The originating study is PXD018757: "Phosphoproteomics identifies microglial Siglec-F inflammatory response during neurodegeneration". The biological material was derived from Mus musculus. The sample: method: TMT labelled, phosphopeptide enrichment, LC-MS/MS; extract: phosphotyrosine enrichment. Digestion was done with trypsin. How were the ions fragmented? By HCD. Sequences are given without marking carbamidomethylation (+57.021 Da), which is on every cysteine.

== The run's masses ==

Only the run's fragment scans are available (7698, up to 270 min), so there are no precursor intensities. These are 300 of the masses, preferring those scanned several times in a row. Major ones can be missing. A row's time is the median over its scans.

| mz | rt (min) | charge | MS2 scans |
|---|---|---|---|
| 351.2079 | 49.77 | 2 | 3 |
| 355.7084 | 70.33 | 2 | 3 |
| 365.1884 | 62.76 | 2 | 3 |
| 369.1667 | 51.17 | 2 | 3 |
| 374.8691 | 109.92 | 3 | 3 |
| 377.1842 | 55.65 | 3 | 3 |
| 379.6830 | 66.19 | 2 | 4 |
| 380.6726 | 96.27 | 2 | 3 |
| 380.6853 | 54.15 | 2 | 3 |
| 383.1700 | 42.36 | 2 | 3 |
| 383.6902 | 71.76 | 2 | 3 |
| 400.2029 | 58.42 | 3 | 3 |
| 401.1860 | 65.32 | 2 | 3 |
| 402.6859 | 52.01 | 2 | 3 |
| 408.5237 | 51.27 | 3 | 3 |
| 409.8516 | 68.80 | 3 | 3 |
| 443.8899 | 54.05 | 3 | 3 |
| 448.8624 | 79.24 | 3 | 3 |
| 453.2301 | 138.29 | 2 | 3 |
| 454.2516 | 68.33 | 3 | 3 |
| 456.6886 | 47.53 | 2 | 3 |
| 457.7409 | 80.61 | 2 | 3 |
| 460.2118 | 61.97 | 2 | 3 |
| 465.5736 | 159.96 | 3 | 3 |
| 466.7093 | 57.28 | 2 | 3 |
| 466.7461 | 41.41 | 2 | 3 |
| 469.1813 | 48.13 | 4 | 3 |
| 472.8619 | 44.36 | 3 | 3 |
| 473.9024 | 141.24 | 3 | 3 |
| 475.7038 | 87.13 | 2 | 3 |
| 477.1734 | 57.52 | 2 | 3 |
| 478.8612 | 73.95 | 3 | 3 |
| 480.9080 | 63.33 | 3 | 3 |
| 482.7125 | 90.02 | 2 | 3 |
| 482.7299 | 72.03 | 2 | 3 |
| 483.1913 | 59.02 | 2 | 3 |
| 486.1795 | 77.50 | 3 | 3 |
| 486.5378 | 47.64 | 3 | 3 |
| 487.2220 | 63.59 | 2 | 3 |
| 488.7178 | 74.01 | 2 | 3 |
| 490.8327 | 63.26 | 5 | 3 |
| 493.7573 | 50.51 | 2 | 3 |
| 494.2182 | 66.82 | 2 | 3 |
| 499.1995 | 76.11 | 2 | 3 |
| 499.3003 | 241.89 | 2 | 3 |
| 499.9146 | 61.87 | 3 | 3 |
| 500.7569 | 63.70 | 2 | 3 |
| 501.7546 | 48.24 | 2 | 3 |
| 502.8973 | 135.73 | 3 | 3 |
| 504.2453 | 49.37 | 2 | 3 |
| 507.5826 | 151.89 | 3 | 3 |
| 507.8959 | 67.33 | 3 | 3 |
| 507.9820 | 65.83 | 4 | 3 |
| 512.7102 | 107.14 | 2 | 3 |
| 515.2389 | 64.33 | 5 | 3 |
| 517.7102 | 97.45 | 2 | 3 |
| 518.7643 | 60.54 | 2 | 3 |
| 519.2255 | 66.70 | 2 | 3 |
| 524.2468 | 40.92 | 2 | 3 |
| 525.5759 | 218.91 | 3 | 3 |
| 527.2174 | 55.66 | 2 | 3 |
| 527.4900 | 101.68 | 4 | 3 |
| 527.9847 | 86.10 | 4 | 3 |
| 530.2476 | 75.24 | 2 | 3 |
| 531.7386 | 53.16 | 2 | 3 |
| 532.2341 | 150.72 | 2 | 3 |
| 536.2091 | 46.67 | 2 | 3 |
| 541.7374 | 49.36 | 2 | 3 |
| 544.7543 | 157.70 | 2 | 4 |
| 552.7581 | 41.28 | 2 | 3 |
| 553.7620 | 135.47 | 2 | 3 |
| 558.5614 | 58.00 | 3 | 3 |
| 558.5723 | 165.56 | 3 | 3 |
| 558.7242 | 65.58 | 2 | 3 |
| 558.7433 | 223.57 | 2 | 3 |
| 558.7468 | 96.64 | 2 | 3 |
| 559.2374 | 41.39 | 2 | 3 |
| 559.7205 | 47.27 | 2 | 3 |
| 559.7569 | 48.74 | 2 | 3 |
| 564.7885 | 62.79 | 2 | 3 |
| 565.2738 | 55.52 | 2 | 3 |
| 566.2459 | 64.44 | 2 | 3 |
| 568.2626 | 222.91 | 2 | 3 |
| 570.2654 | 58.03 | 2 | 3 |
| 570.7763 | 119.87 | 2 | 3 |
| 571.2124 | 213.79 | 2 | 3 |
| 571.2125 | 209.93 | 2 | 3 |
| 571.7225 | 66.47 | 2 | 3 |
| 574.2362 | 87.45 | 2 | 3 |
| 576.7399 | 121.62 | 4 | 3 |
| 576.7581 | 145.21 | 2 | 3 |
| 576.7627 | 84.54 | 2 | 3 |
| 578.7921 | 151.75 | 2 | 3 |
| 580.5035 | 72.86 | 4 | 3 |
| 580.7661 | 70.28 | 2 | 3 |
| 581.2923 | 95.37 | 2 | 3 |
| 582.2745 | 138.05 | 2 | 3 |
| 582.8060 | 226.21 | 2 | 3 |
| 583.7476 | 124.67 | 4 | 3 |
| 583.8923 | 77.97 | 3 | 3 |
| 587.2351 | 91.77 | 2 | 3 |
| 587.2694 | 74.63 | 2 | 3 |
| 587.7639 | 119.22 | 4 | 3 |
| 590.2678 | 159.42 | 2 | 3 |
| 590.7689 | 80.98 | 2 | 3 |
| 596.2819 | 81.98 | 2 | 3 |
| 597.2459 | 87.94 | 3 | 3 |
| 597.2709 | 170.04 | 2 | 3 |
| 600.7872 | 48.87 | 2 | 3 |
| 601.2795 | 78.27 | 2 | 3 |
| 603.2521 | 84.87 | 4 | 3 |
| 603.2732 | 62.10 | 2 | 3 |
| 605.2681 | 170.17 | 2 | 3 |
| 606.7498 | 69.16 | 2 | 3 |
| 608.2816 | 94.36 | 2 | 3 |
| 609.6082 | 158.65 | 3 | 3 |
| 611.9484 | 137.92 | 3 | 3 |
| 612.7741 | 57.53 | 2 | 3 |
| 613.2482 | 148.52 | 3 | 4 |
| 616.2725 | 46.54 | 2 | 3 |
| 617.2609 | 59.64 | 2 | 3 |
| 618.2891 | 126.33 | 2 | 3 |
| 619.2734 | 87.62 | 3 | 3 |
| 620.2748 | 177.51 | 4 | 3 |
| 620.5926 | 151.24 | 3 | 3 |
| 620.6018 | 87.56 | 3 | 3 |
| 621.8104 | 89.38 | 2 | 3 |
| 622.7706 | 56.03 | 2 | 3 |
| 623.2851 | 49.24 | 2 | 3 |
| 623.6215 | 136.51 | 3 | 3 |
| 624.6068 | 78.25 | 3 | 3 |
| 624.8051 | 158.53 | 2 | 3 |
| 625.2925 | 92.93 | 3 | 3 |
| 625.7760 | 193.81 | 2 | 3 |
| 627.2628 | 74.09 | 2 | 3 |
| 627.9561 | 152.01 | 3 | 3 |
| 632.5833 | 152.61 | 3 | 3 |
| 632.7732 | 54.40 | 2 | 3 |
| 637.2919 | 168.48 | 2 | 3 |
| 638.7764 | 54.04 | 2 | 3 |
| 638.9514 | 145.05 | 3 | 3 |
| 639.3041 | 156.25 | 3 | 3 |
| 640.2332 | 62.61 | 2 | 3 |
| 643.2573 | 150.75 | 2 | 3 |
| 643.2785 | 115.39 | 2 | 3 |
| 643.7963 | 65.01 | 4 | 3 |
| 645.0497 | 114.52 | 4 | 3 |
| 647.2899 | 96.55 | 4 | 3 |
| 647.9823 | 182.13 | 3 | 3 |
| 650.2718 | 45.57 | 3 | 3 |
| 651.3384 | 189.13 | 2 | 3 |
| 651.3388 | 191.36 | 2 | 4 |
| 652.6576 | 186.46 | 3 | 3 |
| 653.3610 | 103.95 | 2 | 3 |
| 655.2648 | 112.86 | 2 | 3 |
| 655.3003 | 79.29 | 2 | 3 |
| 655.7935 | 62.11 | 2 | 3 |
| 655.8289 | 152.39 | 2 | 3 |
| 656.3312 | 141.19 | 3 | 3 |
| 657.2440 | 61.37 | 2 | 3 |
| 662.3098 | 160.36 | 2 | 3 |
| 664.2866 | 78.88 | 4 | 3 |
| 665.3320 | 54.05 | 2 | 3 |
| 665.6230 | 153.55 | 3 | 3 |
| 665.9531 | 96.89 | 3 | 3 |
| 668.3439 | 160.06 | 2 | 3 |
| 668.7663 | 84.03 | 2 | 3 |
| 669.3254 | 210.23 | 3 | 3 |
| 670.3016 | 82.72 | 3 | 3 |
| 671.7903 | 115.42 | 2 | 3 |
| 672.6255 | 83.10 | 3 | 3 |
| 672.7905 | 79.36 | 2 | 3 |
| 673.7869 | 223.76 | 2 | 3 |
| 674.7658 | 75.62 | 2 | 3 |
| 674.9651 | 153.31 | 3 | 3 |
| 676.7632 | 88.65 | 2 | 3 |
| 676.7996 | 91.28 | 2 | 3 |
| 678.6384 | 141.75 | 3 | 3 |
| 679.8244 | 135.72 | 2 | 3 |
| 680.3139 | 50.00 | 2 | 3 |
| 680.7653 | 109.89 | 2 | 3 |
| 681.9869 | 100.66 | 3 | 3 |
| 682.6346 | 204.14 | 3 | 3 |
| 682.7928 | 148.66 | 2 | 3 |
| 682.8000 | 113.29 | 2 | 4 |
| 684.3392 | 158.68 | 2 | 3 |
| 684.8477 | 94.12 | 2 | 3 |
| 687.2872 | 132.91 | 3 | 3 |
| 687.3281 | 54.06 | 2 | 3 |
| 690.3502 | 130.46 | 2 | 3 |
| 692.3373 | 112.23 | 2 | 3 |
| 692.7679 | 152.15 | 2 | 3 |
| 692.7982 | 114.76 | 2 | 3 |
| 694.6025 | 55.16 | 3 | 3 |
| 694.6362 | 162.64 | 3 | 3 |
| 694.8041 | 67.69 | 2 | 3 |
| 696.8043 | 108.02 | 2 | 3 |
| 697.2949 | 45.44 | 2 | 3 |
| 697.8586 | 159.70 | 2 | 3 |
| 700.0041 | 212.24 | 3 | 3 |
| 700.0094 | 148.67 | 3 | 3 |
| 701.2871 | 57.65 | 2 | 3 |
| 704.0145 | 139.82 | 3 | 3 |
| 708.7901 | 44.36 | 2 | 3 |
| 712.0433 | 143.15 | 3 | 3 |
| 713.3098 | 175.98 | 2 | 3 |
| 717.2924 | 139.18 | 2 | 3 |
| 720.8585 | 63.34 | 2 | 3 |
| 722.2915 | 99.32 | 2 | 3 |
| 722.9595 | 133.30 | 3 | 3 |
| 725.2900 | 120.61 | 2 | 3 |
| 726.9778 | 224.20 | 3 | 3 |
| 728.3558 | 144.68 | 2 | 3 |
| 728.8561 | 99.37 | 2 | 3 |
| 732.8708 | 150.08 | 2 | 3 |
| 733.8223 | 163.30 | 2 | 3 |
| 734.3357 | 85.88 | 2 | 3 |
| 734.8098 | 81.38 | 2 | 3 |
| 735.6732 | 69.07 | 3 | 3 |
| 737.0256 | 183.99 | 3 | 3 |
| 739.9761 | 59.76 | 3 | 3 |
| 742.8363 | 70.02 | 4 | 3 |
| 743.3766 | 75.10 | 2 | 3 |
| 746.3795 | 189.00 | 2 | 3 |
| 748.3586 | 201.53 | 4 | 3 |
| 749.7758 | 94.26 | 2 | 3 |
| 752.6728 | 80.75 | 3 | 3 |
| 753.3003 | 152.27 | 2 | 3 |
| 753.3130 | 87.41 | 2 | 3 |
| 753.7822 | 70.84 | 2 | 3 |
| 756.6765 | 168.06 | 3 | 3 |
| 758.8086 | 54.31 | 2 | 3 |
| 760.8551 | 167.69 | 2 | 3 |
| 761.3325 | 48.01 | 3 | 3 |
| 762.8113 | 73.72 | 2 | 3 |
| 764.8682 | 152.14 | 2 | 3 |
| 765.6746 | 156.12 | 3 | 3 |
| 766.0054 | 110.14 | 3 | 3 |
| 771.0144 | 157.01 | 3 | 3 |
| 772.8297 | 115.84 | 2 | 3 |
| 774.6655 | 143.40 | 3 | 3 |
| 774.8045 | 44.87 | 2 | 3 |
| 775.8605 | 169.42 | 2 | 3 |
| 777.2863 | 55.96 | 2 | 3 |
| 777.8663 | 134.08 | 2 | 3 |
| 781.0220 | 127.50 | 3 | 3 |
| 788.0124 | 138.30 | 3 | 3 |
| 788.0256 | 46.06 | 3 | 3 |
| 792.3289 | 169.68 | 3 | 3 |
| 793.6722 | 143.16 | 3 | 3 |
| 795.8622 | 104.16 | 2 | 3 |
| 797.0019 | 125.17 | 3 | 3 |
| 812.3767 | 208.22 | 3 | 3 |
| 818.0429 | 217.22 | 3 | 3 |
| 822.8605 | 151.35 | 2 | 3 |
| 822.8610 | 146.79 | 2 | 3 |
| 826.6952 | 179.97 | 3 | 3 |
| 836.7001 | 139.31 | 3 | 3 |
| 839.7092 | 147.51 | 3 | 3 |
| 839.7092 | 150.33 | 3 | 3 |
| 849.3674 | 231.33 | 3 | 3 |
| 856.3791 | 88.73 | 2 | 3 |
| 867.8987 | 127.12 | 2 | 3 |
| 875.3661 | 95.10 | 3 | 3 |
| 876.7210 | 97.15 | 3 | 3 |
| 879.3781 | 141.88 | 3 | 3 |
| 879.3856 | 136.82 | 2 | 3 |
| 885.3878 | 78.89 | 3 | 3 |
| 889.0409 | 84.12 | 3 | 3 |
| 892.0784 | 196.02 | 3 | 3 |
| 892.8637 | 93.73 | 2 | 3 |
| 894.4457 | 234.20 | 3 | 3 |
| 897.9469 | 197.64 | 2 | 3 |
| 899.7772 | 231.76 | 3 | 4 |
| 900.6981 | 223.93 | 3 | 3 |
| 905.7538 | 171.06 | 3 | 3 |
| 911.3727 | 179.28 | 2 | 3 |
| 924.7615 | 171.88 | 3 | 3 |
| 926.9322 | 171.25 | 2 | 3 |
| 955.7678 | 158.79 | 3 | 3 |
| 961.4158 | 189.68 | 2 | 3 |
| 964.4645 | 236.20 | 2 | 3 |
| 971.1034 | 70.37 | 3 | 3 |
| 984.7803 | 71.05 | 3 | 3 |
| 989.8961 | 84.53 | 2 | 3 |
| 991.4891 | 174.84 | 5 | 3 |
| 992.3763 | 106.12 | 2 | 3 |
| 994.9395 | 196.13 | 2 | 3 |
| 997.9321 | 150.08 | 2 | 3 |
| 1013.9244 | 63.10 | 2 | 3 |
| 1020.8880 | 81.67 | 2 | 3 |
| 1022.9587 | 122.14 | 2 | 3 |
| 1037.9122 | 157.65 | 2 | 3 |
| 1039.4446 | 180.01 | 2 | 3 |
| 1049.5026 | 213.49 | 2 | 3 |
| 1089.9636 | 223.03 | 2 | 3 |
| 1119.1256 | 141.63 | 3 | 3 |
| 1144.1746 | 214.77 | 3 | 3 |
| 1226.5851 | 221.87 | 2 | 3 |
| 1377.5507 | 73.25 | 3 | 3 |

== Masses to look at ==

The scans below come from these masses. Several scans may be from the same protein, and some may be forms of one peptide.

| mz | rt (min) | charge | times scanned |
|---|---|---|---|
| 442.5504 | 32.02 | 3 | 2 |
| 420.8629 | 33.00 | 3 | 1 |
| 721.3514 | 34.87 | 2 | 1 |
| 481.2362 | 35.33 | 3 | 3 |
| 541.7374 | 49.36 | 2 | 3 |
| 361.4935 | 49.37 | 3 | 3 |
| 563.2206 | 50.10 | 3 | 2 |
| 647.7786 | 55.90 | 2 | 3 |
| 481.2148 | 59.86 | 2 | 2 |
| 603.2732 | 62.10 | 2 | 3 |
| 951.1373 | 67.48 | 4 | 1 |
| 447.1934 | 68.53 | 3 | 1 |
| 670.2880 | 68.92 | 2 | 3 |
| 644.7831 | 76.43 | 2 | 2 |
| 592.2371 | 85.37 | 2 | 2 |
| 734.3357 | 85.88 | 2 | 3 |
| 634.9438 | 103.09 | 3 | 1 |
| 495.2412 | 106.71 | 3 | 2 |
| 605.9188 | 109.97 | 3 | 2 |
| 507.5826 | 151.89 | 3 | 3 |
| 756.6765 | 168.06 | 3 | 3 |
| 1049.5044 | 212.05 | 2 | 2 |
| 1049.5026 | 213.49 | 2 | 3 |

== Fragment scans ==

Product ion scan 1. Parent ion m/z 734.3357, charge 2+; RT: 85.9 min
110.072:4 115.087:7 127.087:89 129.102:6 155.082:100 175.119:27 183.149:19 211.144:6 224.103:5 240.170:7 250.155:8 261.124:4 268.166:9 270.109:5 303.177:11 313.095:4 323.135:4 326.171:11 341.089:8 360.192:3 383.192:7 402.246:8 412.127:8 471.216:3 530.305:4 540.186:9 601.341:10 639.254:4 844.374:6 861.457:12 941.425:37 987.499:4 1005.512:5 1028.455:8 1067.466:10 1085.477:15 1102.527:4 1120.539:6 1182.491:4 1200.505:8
Candidates, best first:
1. GPLDGSPY[Phospho]AQVQR	99%
Fragment ions:
- a(2), 127.09
- b(2), 155.08
- y(1), 175.12
- int PL-CO, 183.15
- int PL, 211.14
- a(3), 240.17
- b(3)-H2O, 250.16
- b(3), 268.17
- y(2), 303.18
- int PY[Phospho]-CO, 313.10
- int PLD, 326.17
- int PY[Phospho], 341.09
- b(4), 383.19
- y(3), 402.25
- int PY[Phospho]A, 412.13
- y(7)++, 471.22
- y(4), 530.31
- int PY[Phospho]AQ, 540.19
- y(5), 601.34
- int PY[Phospho]AQV, 639.25
- y(6), 844.37
- y(7), 941.43
- y(8), 1028.46
- y(9)-H2O, 1067.47
- y(9), 1085.48
- y(10)-H2O, 1182.49
- y(10), 1200.51

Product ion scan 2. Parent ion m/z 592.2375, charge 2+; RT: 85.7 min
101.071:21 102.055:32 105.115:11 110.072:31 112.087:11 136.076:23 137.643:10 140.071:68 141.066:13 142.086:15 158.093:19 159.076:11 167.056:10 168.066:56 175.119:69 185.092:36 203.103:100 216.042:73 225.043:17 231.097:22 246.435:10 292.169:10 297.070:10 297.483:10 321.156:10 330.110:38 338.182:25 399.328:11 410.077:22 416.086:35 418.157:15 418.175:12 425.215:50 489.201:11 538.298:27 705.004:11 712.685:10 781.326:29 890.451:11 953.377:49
Candidates, best first:
1. TEGDY[Phospho]LSYR	99%
Fragment ions:
- immonium E, 102.06
- immonium R-NH3, 112.09
- immonium Y, 136.08
- y(1)-NH3, 158.09
- y(1), 175.12
- a(2), 203.10
- immonium Y(ph), 216.04
- b(2), 231.10
- y(2)-NH3, 321.16
- y(2), 338.18
- int GDY[Phospho], 416.09
- y(3), 425.22
- y(4), 538.30
- y(5), 781.33
- y(7), 953.38

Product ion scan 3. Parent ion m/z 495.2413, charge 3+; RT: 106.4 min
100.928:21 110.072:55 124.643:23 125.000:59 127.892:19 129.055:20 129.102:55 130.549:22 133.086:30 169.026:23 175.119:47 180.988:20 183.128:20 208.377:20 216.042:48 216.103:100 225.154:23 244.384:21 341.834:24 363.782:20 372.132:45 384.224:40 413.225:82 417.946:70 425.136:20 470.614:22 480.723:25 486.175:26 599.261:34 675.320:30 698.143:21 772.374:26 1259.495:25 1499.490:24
Candidates, best first:
1. Y[Phospho]KNILPFDHTR	99%
Fragment ions:
- immonium H, 110.07
- y(1), 175.12
- a(1), 216.04
- b(2), 372.13
- y(3), 413.23
- b(3), 486.18
- b(4), 599.26
- y(5), 675.32
- y(6), 772.37

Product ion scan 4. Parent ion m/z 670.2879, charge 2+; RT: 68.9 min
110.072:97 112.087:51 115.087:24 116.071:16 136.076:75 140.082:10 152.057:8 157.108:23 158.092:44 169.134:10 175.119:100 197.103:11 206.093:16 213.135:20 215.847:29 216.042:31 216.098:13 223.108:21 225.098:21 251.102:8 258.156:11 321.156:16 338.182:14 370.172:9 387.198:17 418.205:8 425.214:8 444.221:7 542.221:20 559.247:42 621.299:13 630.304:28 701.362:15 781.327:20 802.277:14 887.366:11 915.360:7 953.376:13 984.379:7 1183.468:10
Compared with scan 2, the neutral mass is about 156.10 Da heavier. The peaks in common include scan 2's y(1), y(2), y(3), y(5) and y(7). Shifted by that mass: scan 2's b(2) to 387.20 (b(3) here).
Candidates, best first:
1. RTEGDY[Phospho]LSYR	99%
Fragment ions:
- immonium R-NH3, 112.09
- immonium Y, 136.08
- y(1)-H2O, 157.11
- y(1)-NH3, 158.09
- y(1), 175.12
- immonium Y(ph), 216.04
- int SY-CO, 223.11
- int SY, 251.10
- b(2), 258.16
- y(2)-NH3, 321.16
- y(2), 338.18
- b(3)-NH3, 370.17
- b(3), 387.20
- y(3), 425.21
- b(4), 444.22
- b(5)-NH3, 542.22
- b(5), 559.25
- precursor-H3PO4++, 621.30
- y(5), 781.33
- b(6), 802.28
- a(7), 887.37
- b(7), 915.36
- y(7), 953.38
- b(8)-H2O, 984.38
- y(9), 1183.47

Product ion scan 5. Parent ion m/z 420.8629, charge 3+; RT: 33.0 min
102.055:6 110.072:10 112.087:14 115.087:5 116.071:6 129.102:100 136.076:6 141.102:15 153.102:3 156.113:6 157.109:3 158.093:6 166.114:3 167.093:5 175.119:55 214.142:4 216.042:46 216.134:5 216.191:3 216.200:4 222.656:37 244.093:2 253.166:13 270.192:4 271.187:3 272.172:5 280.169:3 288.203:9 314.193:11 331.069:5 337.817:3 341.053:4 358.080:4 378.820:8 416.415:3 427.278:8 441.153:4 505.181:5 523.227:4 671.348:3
Candidates, best first:
1. SKY[Phospho]NEDIRR	99%
Fragment ions:
- immonium E, 102.06
- immonium R-NH3, 112.09
- immonium Y, 136.08
- y(1)-H2O, 157.11
- y(1)-NH3, 158.09
- y(2)++, 166.11
- y(1), 175.12
- y(3)-NH3++, 214.14
- immonium Y(ph), 216.04
- b(2), 216.13
- y(3)++, 222.66
- y(4)++, 280.17
- y(2)-NH3, 314.19
- y(3)-NH3, 427.28
- b(3)-H2O, 441.15
- y(7)++, 523.23
- y(5)-NH3, 671.35

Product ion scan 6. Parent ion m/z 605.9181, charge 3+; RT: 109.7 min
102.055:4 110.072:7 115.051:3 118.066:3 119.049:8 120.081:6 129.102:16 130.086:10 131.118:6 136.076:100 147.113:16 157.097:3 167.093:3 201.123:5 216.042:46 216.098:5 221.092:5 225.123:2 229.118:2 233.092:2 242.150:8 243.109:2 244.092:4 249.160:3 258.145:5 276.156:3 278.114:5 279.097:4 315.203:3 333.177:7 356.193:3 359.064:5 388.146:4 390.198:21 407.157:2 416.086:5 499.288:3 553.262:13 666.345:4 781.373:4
Candidates, best first:
1. IQNTGDY[Phospho]YDLYGGEK	60%
2. IQNTGDYY[Phospho]DLYGGEK	30%
3. IQNT[Phospho]GDYYDLYGGEK	5%
Fragment ions (top candidate):
- immonium E, 102.06
- int GG, 115.05
- y(1)-H2O, 129.10
- y(1)-NH3, 130.09
- immonium Y, 136.08
- y(1), 147.11
- y(3)++, 167.09
- int DL-CO, 201.12
- immonium Y(ph), 216.04
- int NT, 216.10
- int YG, 221.09
- b(2)-NH3, 225.12
- int DL, 229.12
- b(2), 242.15
- int QN, 243.11
- int GGE, 244.09
- y(2)-H2O, 258.15
- y(2), 276.16
- int YGG, 278.11
- int YD, 279.10
- y(3), 333.18
- b(3), 356.19
- int DY[Phospho], 359.06
- int NTGD, 388.15
- y(4), 390.20
- int YGGE, 407.16
- int GDY[Phospho], 416.09
- y(5), 553.26
- y(6), 666.35
- y(7), 781.37

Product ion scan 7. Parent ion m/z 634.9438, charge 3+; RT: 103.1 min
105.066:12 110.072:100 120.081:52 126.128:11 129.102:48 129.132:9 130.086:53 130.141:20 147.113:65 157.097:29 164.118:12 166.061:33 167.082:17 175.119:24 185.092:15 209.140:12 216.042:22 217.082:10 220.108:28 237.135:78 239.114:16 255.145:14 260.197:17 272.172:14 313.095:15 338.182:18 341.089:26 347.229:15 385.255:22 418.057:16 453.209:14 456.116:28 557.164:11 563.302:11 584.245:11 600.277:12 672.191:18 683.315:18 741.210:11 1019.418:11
Candidates, best first:
1. VHTDFTPS[Phospho]PYDTDSLK	50%
2. VHTDFTPSPY[Phospho]DTDSLK	25%
3. VHTDFT[Phospho]PSPYDTDSLK	20%
Fragment ions (top candidate):
- immonium H, 110.07
- immonium F, 120.08
- y(1)-H2O, 129.10
- y(1)-NH3, 130.09
- y(1), 147.11
- a(2), 209.14
- int TD, 217.08
- b(2), 237.14
- int HT, 239.11
- y(2), 260.20
- b(3), 338.18
- y(3), 347.23
- b(4), 453.21
- y(5), 563.30
- b(5), 600.28
- b(6)-H2O, 683.32

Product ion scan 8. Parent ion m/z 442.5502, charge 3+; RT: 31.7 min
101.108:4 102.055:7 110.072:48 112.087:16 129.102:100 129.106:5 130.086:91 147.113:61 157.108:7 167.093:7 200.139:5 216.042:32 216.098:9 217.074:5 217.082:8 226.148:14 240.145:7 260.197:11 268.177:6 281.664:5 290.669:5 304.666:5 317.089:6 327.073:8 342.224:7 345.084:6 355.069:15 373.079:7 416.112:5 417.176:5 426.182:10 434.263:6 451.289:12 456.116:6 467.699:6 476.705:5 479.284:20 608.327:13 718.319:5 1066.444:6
Candidates, best first:
1. RKGHEY[Phospho]TNIK	99%
Fragment ions:
- immonium K, 101.11
- immonium E, 102.06
- immonium H, 110.07
- immonium R-NH3, 112.09
- y(1)-H2O, 129.10
- y(1)-NH3, 130.09
- y(1), 147.11
- immonium Y(ph), 216.04
- int TN, 216.10
- b(4)++, 240.15
- y(2), 260.20
- b(2)-NH3, 268.18
- b(5)++, 304.67
- int Y[Phospho]T-CO, 317.09
- int Y[Phospho]T-H2O, 327.07
- b(3), 342.22
- int Y[Phospho]T, 345.08
- int EY[Phospho]-H2O, 355.07
- int EY[Phospho], 373.08
- b(6)-H2O++, 417.18
- b(6)++, 426.18
- a(4), 451.29
- b(7)-H2O++, 467.70
- b(7)++, 476.71
- b(4), 479.28
- b(5), 608.33
- y(5), 718.32
- b(8), 1066.44

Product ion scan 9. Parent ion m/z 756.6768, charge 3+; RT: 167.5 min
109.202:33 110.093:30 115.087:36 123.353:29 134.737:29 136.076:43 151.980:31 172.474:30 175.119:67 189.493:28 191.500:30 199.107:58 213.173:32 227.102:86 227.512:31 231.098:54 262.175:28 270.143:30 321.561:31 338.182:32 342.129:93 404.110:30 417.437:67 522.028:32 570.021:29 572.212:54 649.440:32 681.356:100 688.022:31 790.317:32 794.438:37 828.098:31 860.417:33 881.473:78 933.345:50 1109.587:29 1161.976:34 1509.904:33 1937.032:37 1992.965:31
Candidates, best first:
1. KEY[Phospho]AM[Oxidation]VDPEDISITELYR	90%
Fragment ions:
- immonium Y, 136.08
- y(1), 175.12
- y(2), 338.18
- int DPE, 342.13
- b(4), 572.21
- y(5), 681.36
- y(6), 794.44
- y(7), 881.47
- b(7), 933.35
- y(9), 1109.59

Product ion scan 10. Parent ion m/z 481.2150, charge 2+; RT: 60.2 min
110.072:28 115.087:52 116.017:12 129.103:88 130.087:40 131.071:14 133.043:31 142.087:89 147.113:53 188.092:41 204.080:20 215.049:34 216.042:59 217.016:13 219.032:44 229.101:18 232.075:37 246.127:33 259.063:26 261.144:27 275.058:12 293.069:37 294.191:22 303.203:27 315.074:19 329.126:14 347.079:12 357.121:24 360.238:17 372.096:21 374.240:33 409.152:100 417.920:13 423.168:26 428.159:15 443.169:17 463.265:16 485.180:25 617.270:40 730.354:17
Candidates, best first:
1. ACLY[Phospho]AGVK	99%
Fragment ions:
- y(1)-H2O, 129.10
- y(1)-NH3, 130.09
- immonium C(cam), 133.04
- y(1), 147.11
- a(2), 204.08
- immonium Y(ph), 216.04
- b(2), 232.08
- y(3), 303.20
- int Y[Phospho]AG, 372.10
- y(4), 374.24
- int LY[Phospho]A, 428.16
- int LY[Phospho]AG, 485.18
- y(5), 617.27
- y(6), 730.35

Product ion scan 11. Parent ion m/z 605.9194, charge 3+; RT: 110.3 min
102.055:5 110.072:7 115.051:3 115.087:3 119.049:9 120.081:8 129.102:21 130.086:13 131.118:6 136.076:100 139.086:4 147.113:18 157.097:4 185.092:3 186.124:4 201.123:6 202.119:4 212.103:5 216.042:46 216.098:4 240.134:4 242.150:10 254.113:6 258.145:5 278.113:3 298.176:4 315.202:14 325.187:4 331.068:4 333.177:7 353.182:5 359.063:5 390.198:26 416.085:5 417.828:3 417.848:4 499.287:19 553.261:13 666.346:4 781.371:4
Candidates, best first:
1. IQNTGDY[Phospho]YDLYGGEK	55%
2. IQNTGDYY[Phospho]DLYGGEK	35%
3. IQNT[Phospho]GDYYDLYGGEK	5%
Fragment ions (top candidate):
- immonium E, 102.06
- int GG, 115.05
- y(1)-H2O, 129.10
- y(1)-NH3, 130.09
- immonium Y, 136.08
- y(1), 147.11
- immonium Y(ph), 216.04
- int NT, 216.10
- b(2), 242.15
- y(2)-H2O, 258.15
- int YGG, 278.11
- int DY[Phospho]-CO, 331.07
- y(3), 333.18
- int DY[Phospho], 359.06
- y(4), 390.20
- int GDY[Phospho], 416.09
- y(5), 553.26
- y(6), 666.35
- y(7), 781.37

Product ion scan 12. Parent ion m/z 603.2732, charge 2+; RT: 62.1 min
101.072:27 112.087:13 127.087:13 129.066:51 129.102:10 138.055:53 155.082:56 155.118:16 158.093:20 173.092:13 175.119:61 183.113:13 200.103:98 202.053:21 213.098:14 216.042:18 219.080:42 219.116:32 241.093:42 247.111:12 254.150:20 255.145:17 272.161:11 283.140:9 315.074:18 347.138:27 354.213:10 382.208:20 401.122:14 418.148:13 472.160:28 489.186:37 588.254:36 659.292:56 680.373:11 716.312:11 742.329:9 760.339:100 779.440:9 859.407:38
Candidates, best first:
1. GAAM[Oxidation]VTAVAY[Phospho]R	99%
Fragment ions:
- a(2), 101.07
- immonium R-NH3, 112.09
- b(2), 129.07
- int TA-H2O, 155.08
- y(1)-NH3, 158.09
- int TA, 173.09
- y(1), 175.12
- b(3), 200.10
- immonium Y(ph), 216.04
- int AM[Oxidation], 219.08
- int M[Oxidation]V-CO, 219.12
- int M[Oxidation]V, 247.11
- int VTA-H2O, 254.15
- int VTA, 272.16
- b(4)-CH4SO, 283.14
- int AY[Phospho], 315.07
- b(4), 347.14
- b(5)-CH4SO, 382.21
- y(2)-NH3, 401.12
- y(2), 418.15
- y(3)-NH3, 472.16
- y(3), 489.19
- y(4), 588.25
- y(5), 659.29
- y(6)-H2O, 742.33
- y(6), 760.34
- y(7), 859.41

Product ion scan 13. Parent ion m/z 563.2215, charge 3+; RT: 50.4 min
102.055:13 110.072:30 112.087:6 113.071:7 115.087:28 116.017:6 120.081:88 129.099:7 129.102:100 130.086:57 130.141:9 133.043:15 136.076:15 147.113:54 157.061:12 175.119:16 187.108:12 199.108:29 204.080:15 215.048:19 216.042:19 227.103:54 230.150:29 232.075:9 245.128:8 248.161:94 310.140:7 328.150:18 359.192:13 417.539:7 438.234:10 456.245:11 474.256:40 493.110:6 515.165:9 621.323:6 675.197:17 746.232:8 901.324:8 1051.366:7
Candidates, best first:
1. ACY[Phospho]RDM[Oxidation]SSFPETK	65%
2. ACYRDM[Oxidation]S[Phospho]SFPETK	20%
3. ACYRDM[Oxidation]SS[Phospho]FPETK	15%
Fragment ions (top candidate):
- immonium E, 102.06
- immonium R-NH3, 112.09
- immonium F, 120.08
- y(1)-H2O, 129.10
- y(1)-NH3, 130.09
- immonium C(cam), 133.04
- immonium Y, 136.08
- y(1), 147.11
- int PE-CO, 199.11
- a(2), 204.08
- immonium Y(ph), 216.04
- int PE, 227.10
- y(2)-H2O, 230.15
- b(2), 232.08
- int FP, 245.13
- y(2), 248.16
- int PET-H2O, 310.14
- int PET, 328.15
- y(3)-H2O, 359.19
- y(4)-H2O, 456.25
- y(4), 474.26
- int Y[Phospho]RD, 515.17
- y(5), 621.32
- int CY[Phospho]RD, 675.20
- b(5), 746.23

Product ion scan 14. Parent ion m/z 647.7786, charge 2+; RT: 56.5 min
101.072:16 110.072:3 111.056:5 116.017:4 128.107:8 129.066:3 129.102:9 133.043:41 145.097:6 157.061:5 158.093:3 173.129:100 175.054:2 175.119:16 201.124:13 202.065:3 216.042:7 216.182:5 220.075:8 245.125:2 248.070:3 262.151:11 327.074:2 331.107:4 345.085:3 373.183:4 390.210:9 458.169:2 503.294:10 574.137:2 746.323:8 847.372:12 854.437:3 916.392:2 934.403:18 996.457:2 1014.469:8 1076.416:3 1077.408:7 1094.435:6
Candidates, best first:
1. TVCSTY[Phospho]LQSR	99%
Fragment ions:
- immonium Q, 101.07
- immonium C(cam), 133.04
- y(1)-NH3, 158.09
- a(2), 173.13
- y(1), 175.12
- b(2), 201.12
- immonium Y(ph), 216.04
- int CS-CO, 220.08
- y(2)-NH3, 245.13
- int CS, 248.07
- y(2), 262.15
- int TY[Phospho]-H2O, 327.07
- int TY[Phospho], 345.09
- y(3)-NH3, 373.18
- y(3), 390.21
- int TY[Phospho]L, 458.17
- y(4), 503.29
- y(5), 746.32
- y(6), 847.37
- y(7)-H2O, 916.39
- y(7), 934.40
- y(8)-H2O, 1076.42
- y(8)-NH3, 1077.41
- y(8), 1094.44

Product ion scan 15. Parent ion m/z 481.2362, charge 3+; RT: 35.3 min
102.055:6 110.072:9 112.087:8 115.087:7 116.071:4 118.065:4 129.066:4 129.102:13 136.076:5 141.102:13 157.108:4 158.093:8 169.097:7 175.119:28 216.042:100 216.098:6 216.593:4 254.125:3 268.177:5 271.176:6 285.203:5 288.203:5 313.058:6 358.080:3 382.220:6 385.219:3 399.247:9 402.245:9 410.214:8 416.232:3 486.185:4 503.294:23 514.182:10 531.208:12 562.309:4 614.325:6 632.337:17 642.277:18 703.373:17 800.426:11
Candidates, best first:
1. Y[Phospho]NRKPAETNLR	99%
Fragment ions:
- immonium E, 102.06
- immonium R-NH3, 112.09
- immonium Y, 136.08
- int PA-CO, 141.10
- y(1)-H2O, 157.11
- y(1)-NH3, 158.09
- int PA, 169.10
- y(1), 175.12
- a(1), 216.04
- int TN, 216.10
- y(2)-NH3, 271.18
- int RK, 285.20
- y(2), 288.20
- b(2), 358.08
- y(3)-NH3, 385.22
- int NRK, 399.25
- y(3), 402.25
- a(3), 486.19
- y(4), 503.29
- b(3), 514.18
- y(5)-H2O, 614.33
- y(5), 632.34
- b(4), 642.28
- y(6), 703.37
- y(7), 800.43

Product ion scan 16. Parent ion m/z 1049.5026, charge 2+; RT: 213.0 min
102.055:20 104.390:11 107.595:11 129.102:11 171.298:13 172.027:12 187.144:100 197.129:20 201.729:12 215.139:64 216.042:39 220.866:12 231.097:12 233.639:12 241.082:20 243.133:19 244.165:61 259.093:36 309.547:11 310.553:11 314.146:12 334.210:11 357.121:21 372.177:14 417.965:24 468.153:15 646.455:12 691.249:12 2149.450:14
Candidates, best first:
1. TLEELY[Phospho]LDANQIEELPK	60%
Fragment ions:
- immonium E, 102.06
- y(1)-H2O, 129.10
- a(2), 187.14
- b(2)-H2O, 197.13
- b(2), 215.14
- immonium Y(ph), 216.04
- y(2), 244.17
- int ANQ, 314.15
- int LEE, 372.18

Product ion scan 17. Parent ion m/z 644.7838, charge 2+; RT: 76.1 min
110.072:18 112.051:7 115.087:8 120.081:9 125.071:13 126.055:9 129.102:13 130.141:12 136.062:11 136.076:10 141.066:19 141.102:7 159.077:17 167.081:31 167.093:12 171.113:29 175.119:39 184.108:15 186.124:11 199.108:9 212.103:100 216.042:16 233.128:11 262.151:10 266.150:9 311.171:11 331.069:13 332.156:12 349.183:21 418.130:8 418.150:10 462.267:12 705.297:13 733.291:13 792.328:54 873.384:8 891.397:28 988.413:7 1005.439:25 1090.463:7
Candidates, best first:
1. TPPPYSVY[Phospho]ER	75%
2. TPPPY[Phospho]SVYER	10%
3. TPPPYS[Phospho]VYER	5%
Fragment ions (top candidate):
- immonium Y, 136.08
- a(2), 171.11
- y(1), 175.12
- b(2), 199.11
- immonium Y(ph), 216.04
- y(5), 733.29
- y(8), 1090.46

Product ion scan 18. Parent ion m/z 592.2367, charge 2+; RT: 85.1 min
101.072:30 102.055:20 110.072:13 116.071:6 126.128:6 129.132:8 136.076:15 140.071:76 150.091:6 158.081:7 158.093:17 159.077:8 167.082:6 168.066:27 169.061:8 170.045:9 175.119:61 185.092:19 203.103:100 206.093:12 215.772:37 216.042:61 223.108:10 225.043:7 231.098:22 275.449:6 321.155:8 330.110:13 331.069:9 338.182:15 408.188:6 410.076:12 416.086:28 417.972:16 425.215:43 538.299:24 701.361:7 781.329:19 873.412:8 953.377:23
Same precursor as scan 2. The peaks in common include that scan's b(2), y(1), y(2), y(3), y(4), y(5) and y(7).
Candidates, best first:
1. TEGDY[Phospho]LSYR	99%
Fragment ions:
- immonium E, 102.06
- immonium Y, 136.08
- y(1)-NH3, 158.09
- y(1), 175.12
- a(2), 203.10
- immonium Y(ph), 216.04
- b(2), 231.10
- y(2)-NH3, 321.16
- y(2), 338.18
- y(3)-NH3, 408.19
- int GDY[Phospho], 416.09
- y(3), 425.22
- y(4), 538.30
- y(5), 781.33
- y(7), 953.38

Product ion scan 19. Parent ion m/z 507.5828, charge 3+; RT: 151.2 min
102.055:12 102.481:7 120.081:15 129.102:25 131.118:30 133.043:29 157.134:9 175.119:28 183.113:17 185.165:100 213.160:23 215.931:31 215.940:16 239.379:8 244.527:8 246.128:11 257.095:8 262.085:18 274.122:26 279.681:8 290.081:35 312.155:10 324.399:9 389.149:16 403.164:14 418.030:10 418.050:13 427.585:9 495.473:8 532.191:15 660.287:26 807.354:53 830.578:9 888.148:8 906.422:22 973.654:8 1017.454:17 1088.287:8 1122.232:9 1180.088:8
Candidates, best first:
1. LVLCEVFKY[Phospho]NR	99%
Fragment ions:
- immonium E, 102.06
- immonium F, 120.08
- immonium C(cam), 133.04
- y(1), 175.12
- a(2), 185.17
- b(2), 213.16
- int LC-CO, 246.13
- int CE-CO, 262.09
- int LC, 274.12
- int CE, 290.08
- int CEV, 389.15
- int LCE, 403.16
- y(3), 532.19
- y(4), 660.29
- y(5), 807.35
- y(6), 906.42
- y(7)-H2O, 1017.45

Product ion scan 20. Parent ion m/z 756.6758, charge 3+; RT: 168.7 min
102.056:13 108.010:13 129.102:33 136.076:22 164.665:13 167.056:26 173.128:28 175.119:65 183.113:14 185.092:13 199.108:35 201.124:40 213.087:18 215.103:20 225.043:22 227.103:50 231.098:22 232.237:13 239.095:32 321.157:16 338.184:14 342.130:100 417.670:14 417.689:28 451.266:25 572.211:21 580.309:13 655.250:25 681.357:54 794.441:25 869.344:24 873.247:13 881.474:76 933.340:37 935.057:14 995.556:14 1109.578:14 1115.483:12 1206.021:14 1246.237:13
Same precursor as scan 9. Shared peaks include that scan's b(4), b(7), y(1), y(2), y(5), y(6), y(7) and y(9).
Candidates, best first:
1. KEY[Phospho]AM[Oxidation]VDPEDISITELYR	99%
Fragment ions:
- immonium E, 102.06
- immonium Y, 136.08
- y(1), 175.12
- y(2)-NH3, 321.16
- y(2), 338.18
- int DPE, 342.13
- y(3), 451.27
- b(4), 572.21
- y(4), 580.31
- b(5)-CH4SO, 655.25
- y(5), 681.36
- y(6), 794.44
- b(7)-CH4SO, 869.34
- y(7), 881.47
- b(7), 933.34
- y(9), 1109.58

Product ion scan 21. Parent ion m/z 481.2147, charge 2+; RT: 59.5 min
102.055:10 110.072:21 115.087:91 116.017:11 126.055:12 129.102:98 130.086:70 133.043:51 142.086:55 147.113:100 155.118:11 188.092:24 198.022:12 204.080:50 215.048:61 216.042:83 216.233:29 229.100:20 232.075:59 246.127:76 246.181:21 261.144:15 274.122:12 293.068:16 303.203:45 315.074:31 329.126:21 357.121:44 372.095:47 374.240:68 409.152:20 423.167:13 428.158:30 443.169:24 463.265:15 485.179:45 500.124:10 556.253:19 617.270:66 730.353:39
The same precursor as scan 10. Recurring here: scan 10's b(2), y(1), y(3), y(4), y(5) and y(6).
Candidates, best first:
1. ACLY[Phospho]AGVK	99%
Fragment ions:
- y(1)-H2O, 129.10
- y(1)-NH3, 130.09
- immonium C(cam), 133.04
- y(1), 147.11
- a(2), 204.08
- immonium Y(ph), 216.04
- b(2), 232.08
- y(2), 246.18
- y(3), 303.20
- int Y[Phospho]AG, 372.10
- y(4), 374.24
- int LY[Phospho]A, 428.16
- int LY[Phospho]AG, 485.18
- y(5), 617.27
- y(6), 730.35

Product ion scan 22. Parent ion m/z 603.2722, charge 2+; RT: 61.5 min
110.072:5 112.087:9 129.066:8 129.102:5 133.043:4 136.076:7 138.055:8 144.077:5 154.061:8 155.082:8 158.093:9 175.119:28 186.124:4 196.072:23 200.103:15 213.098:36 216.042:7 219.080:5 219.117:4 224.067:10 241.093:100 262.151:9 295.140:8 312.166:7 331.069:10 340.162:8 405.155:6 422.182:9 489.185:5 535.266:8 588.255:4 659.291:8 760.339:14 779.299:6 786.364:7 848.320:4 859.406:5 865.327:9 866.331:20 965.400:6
Same precursor as scan 12. Shared peaks include that scan's b(2), b(3), y(1), y(3), y(4), y(5), y(6) and y(7).
Candidates, best first:
1. GAAM[Oxidation]VTAVAY[Phospho]R	99%
Fragment ions:
- immonium R-NH3, 112.09
- b(2), 129.07
- immonium Y, 136.08
- y(1)-NH3, 158.09
- y(1), 175.12
- b(3), 200.10
- immonium Y(ph), 216.04
- y(3), 489.19
- y(4), 588.26
- y(5), 659.29
- y(6), 760.34
- y(7), 859.41

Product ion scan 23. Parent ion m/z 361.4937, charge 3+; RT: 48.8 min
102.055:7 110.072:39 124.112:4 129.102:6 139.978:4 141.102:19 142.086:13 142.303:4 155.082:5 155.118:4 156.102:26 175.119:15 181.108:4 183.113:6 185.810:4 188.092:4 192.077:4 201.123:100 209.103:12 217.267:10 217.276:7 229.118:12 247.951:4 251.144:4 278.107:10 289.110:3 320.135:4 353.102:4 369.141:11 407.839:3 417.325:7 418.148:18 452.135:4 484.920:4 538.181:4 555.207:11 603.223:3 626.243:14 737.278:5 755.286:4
Candidates, best first:
1. DIVEAHY[Phospho]R	99%
Fragment ions:
- immonium E, 102.06
- immonium H, 110.07
- y(1), 175.12
- int AH-CO, 181.11
- a(2), 201.12
- int AH, 209.10
- b(2), 229.12
- y(3)++, 278.11
- y(5)-H2O++, 369.14
- y(2), 418.15
- int AHY[Phospho], 452.14
- y(3)-NH3, 538.18
- y(3), 555.21
- y(4), 626.24
- y(5)-H2O, 737.28
- y(5), 755.29

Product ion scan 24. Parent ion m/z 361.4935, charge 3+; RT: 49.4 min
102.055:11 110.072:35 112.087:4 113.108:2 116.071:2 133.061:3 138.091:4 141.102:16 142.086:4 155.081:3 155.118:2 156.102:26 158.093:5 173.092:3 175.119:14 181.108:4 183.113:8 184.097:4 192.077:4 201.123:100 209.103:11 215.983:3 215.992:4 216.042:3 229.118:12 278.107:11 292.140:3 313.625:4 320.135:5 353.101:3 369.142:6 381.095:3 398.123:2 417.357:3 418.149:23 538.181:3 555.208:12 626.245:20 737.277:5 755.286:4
The same precursor as scan 23. Recurring here: scan 23's b(2), y(1), y(2), y(3), y(3)++, y(4) and y(5).
Candidates, best first:
1. DIVEAHY[Phospho]R	99%
Fragment ions:
- immonium E, 102.06
- immonium H, 110.07
- immonium R-NH3, 112.09
- y(1)-NH3, 158.09
- y(1), 175.12
- int AH-CO, 181.11
- a(2), 201.12
- int AH, 209.10
- immonium Y(ph), 216.04
- b(2), 229.12
- y(3)++, 278.11
- y(4)++, 313.63
- int HY[Phospho]-CO, 353.10
- y(5)-H2O++, 369.14
- int HY[Phospho], 381.10
- y(2), 418.15
- y(3)-NH3, 538.18
- y(3), 555.21
- y(4), 626.25
- y(5)-H2O, 737.28
- y(5), 755.29

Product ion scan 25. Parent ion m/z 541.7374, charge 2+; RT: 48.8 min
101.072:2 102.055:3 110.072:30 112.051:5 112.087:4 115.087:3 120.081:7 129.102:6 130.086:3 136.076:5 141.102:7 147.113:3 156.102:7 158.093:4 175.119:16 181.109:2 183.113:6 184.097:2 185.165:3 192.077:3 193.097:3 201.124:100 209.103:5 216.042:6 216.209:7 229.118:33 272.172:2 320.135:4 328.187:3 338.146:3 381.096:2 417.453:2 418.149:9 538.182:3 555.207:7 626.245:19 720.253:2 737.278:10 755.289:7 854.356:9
The same neutral mass as scan 23, at another charge and at about the same time. Recurring here: that scan's b(2), y(1), y(2), y(3), y(4) and y(5).
Candidates, best first:
1. DIVEAHY[Phospho]R	99%
Fragment ions:
- immonium E, 102.06
- immonium H, 110.07
- immonium R-NH3, 112.09
- immonium Y, 136.08
- y(1)-NH3, 158.09
- y(1), 175.12
- int AH-CO, 181.11
- a(2), 201.12
- int AH, 209.10
- immonium Y(ph), 216.04
- b(2), 229.12
- int EAH-H2O, 320.14
- b(3), 328.19
- int EAH, 338.15
- int HY[Phospho], 381.10
- y(2), 418.15
- y(3)-NH3, 538.18
- y(3), 555.21
- y(4), 626.25
- y(5)-H2O, 737.28
- y(5), 755.29
- y(6), 854.36

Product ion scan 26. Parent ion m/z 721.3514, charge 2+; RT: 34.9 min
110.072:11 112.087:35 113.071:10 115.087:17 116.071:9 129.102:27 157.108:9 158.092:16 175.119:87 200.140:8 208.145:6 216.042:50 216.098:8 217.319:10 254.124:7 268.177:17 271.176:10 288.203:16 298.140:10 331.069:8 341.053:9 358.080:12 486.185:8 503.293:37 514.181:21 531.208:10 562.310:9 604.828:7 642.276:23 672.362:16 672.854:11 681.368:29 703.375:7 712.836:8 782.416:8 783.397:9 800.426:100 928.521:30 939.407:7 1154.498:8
Same neutral mass as scan 15, at another charge and at about the same time. Shared peaks include scan 15's b(2), b(3), b(4), y(1), y(2), y(4), y(6) and y(7).
Candidates, best first:
1. Y[Phospho]NRKPAETNLR	99%
Fragment ions:
- immonium R-NH3, 112.09
- y(1)-H2O, 157.11
- y(1)-NH3, 158.09
- y(1), 175.12
- a(1), 216.04
- int TN, 216.10
- y(2)-NH3, 271.18
- y(2), 288.20
- int PAE, 298.14
- b(2)-NH3, 341.05
- b(2), 358.08
- a(3), 486.19
- y(4), 503.29
- b(3), 514.18
- b(4), 642.28
- precursor-H3PO4++, 672.36
- y(6), 703.38
- precursor-NH3++, 712.84
- y(7)-H2O, 782.42
- y(7)-NH3, 783.40
- y(7), 800.43
- y(8), 928.52
- b(7), 939.41
- b(9), 1154.50

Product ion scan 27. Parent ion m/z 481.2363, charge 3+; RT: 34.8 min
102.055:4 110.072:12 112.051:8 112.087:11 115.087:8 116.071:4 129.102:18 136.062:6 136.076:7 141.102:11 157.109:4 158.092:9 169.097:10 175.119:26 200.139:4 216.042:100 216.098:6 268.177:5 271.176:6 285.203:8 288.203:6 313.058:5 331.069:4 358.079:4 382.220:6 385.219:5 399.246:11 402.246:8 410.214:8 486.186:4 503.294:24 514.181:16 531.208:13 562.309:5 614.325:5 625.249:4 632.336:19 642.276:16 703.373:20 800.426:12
The same precursor as scan 15. The peaks in common include scan 15's b(4), y(1), y(2), y(3), y(4), y(5), y(6) and y(7).
Candidates, best first:
1. Y[Phospho]NRKPAETNLR	99%
Fragment ions:
- immonium E, 102.06
- immonium R-NH3, 112.09
- immonium Y, 136.08
- int PA-CO, 141.10
- y(1)-H2O, 157.11
- y(1)-NH3, 158.09
- int PA, 169.10
- y(1), 175.12
- a(1), 216.04
- int TN, 216.10
- y(2)-NH3, 271.18
- int RK, 285.20
- y(2), 288.20
- b(2), 358.08
- y(3)-NH3, 385.22
- int NRK, 399.25
- y(3), 402.25
- a(3), 486.19
- y(4), 503.29
- b(3), 514.18
- y(5)-H2O, 614.33
- b(4)-NH3, 625.25
- y(5), 632.34
- b(4), 642.28
- y(6), 703.37
- y(7), 800.43

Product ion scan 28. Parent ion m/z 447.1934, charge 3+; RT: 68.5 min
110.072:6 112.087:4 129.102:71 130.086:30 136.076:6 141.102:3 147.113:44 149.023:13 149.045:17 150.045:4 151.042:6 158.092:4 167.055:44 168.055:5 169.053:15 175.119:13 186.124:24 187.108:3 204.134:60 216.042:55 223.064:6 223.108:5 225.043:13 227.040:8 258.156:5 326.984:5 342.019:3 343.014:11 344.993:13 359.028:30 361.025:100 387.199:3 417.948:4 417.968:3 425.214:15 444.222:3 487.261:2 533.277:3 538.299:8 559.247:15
The same neutral mass as scan 4, at another charge and at about the same time. Recurring here: that scan's b(2), b(3), b(4), b(5), y(1) and y(3).
Candidates, best first:
1. RTEGDY[Phospho]LSYR	90%
Fragment ions:
- immonium R-NH3, 112.09
- immonium Y, 136.08
- y(1)-NH3, 158.09
- y(1), 175.12
- immonium Y(ph), 216.04
- b(2), 258.16
- b(3), 387.20
- y(3), 425.21
- b(4), 444.22
- y(4), 538.30
- b(5), 559.25

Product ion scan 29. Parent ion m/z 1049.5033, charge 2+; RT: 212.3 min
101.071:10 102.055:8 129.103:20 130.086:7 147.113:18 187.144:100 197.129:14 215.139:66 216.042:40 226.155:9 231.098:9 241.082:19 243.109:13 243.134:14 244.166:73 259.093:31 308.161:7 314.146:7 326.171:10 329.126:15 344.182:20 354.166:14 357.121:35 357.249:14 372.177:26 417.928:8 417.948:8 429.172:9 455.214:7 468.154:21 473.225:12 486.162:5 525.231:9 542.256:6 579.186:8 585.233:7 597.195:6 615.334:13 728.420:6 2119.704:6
Candidates, best first:
1. TLEELY[Phospho]LDANQIEELPK	99%
Fragment ions:
- immonium Q, 101.07
- immonium E, 102.06
- y(1)-H2O, 129.10
- y(1)-NH3, 130.09
- y(1), 147.11
- a(2), 187.14
- b(2)-H2O, 197.13
- b(2), 215.14
- immonium Y(ph), 216.04
- y(2)-H2O, 226.16
- int EE-CO, 231.10
- int EE-H2O, 241.08
- int NQ, 243.11
- int LE, 243.13
- y(2), 244.17
- int EE, 259.09
- int ANQ, 314.15
- b(3)-H2O, 326.17
- int LY[Phospho]-CO, 329.13
- b(3), 344.18
- int LEE-H2O, 354.17
- int LY[Phospho], 357.12
- y(3), 357.25
- int LEE, 372.18
- int DANQ, 429.17
- b(4)-H2O, 455.21
- int ELY[Phospho]-H2O, 468.15
- b(4), 473.23
- int ELY[Phospho], 486.16
- int LY[Phospho]LD, 585.23
- y(5), 615.33
- y(6), 728.42

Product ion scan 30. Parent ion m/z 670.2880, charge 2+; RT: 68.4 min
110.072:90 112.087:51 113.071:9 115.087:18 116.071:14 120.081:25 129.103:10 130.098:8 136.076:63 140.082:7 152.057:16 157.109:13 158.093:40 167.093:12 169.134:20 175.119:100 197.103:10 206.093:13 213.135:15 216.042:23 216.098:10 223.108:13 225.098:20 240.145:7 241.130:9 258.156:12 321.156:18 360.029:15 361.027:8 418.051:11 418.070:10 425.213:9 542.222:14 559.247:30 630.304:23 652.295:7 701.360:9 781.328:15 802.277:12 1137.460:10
The same precursor as scan 4. The peaks in common include scan 4's b(2), b(5), b(6), y(1), y(3) and y(5).
Candidates, best first:
1. RTEGDY[Phospho]LSYR	99%
Fragment ions:
- immonium R-NH3, 112.09
- immonium Y, 136.08
- y(1)-H2O, 157.11
- y(1)-NH3, 158.09
- y(1), 175.12
- immonium Y(ph), 216.04
- b(2)-H2O, 240.15
- b(2)-NH3, 241.13
- b(2), 258.16
- y(2)-NH3, 321.16
- y(3), 425.21
- b(5)-NH3, 542.22
- b(5), 559.25
- y(5), 781.33
- b(6), 802.28

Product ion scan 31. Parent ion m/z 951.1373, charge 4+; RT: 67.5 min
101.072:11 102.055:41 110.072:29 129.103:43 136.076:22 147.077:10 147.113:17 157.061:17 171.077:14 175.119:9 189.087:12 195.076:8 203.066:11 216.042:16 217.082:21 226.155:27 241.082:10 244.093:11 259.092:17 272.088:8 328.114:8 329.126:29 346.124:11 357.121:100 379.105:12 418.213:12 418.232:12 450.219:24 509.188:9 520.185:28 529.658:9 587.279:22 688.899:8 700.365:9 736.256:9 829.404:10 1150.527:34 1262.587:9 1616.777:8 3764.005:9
Candidates, best first:
1. IY[Phospho]YSEETSSDQGNEDEEEPKEASSSTELHSSEK	90%
Fragment ions:
- immonium Q, 101.07
- immonium E, 102.06
- immonium H, 110.07
- y(1)-H2O, 129.10
- immonium Y, 136.08
- y(1), 147.11
- int TS-H2O, 171.08
- int TS, 189.09
- int SD, 203.07
- immonium Y(ph), 216.04
- int SE, 217.08
- int PK, 226.16
- int EE-H2O, 241.08
- int DQ, 244.09
- int EE, 259.09
- int SEE-H2O, 328.11
- a(2), 329.13
- int SEE, 346.12
- b(2), 357.12
- y(4), 450.22
- int YSEE, 509.19
- b(3), 520.19
- y(5), 587.28
- y(6), 700.37
- b(5), 736.26
- y(7), 829.40
- y(12), 1262.59
- y(15), 1616.78

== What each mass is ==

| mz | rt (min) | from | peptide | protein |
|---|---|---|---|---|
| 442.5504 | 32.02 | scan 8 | RKGHEY[Phospho]TNIK | Ptpn11 |
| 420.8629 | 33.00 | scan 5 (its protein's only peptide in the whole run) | SKY[Phospho]NEDIRR | Fis1 (rests on one peptide) |
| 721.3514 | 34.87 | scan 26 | Y[Phospho]NRKPAETNLR | Glul |
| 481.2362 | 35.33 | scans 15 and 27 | Y[Phospho]NRKPAETNLR | Glul |
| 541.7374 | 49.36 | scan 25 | DIVEAHY[Phospho]R | Glul |
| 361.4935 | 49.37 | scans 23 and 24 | DIVEAHY[Phospho]R | Glul |
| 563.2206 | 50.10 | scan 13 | ACY[Phospho]RDM[Oxidation]SSFPETK (site uncertain) | Plcg1 |
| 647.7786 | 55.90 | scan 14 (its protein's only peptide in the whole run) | TVCSTY[Phospho]LQSR | Hipk3 (rests on one peptide) |
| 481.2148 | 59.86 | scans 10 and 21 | ACLY[Phospho]AGVK | Glul |
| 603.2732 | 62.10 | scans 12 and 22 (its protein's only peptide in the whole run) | GAAM[Oxidation]VTAVAY[Phospho]R | Hk1 (or a close relative) (rests on one peptide) |
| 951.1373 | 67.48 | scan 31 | IY[Phospho]YSEETSSDQGNEDEEEPKEASSSTELHSSEK | Plcg1 |
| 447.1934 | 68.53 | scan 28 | RTEGDY[Phospho]LSYR | Erbin |
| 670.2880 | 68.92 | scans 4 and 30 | RTEGDY[Phospho]LSYR | Erbin |
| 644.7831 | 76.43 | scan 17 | TPPPYSVY[Phospho]ER (site uncertain) | Dock4 |
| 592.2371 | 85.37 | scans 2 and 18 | TEGDY[Phospho]LSYR | Erbin |
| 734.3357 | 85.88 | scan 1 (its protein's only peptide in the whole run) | GPLDGSPY[Phospho]AQVQR | Tns2 (rests on one peptide) |
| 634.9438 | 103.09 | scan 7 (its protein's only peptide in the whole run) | VHTDFTPS[Phospho]PYDTDSLK (site uncertain) | Samsn1 (or a close relative) (rests on one peptide) |
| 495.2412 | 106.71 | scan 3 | Y[Phospho]KNILPFDHTR | Ptpn11 |
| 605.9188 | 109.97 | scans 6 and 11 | IQNTGDY[Phospho]YDLYGGEK (site uncertain) | Ptpn11 |
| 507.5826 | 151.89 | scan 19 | LVLCEVFKY[Phospho]NR | Glul |
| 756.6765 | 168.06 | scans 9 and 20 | KEY[Phospho]AM[Oxidation]VDPEDISITELYR | Dock4 |
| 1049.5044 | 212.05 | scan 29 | TLEELY[Phospho]LDANQIEELPK | Erbin (or a close relative) |
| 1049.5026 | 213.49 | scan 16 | TLEELY[Phospho]LDANQIEELPK (uncertain) | Erbin (or a close relative), if the peptide is right |

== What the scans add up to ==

- Scans 2, 4, 18, 28, 29 and 30: 3 peptides of Erbin (Erbin, Q80TH2). These scans cover residues 47-63 and 1092-1101 of its 1402 residues. 1 of the peptides could also come from a close relative. Scan 16 may belong here too.
- Scans 3, 6, 8 and 11: 3 peptides of Tyrosine-protein phosphatase non-receptor type 11 (Ptpn11, P35235). These scans cover residues 56-70, 279-289 and 537-546 of its 593 residues.
- Scans 9, 17 and 20: 2 peptides of Dedicator of cytokinesis protein 4 (Dock4, P59764). These scans cover residues 165-182 and 1911-1920 of its 1978 residues.
- Scans 10, 15, 19, 21, 23, 24, 25, 26 and 27: 4 peptides of Glutamine synthetase (Glul, P15105). These scans cover residues 96-114 and 174-189 of its 373 residues.
- Scans 13 and 31: 2 peptides of 1-phosphatidylinositol 4,5-bisphosphate phosphodiesterase gamma-1 (Plcg1, Q62077). These scans cover residues 517-549 and 975-987 of its 1302 residues.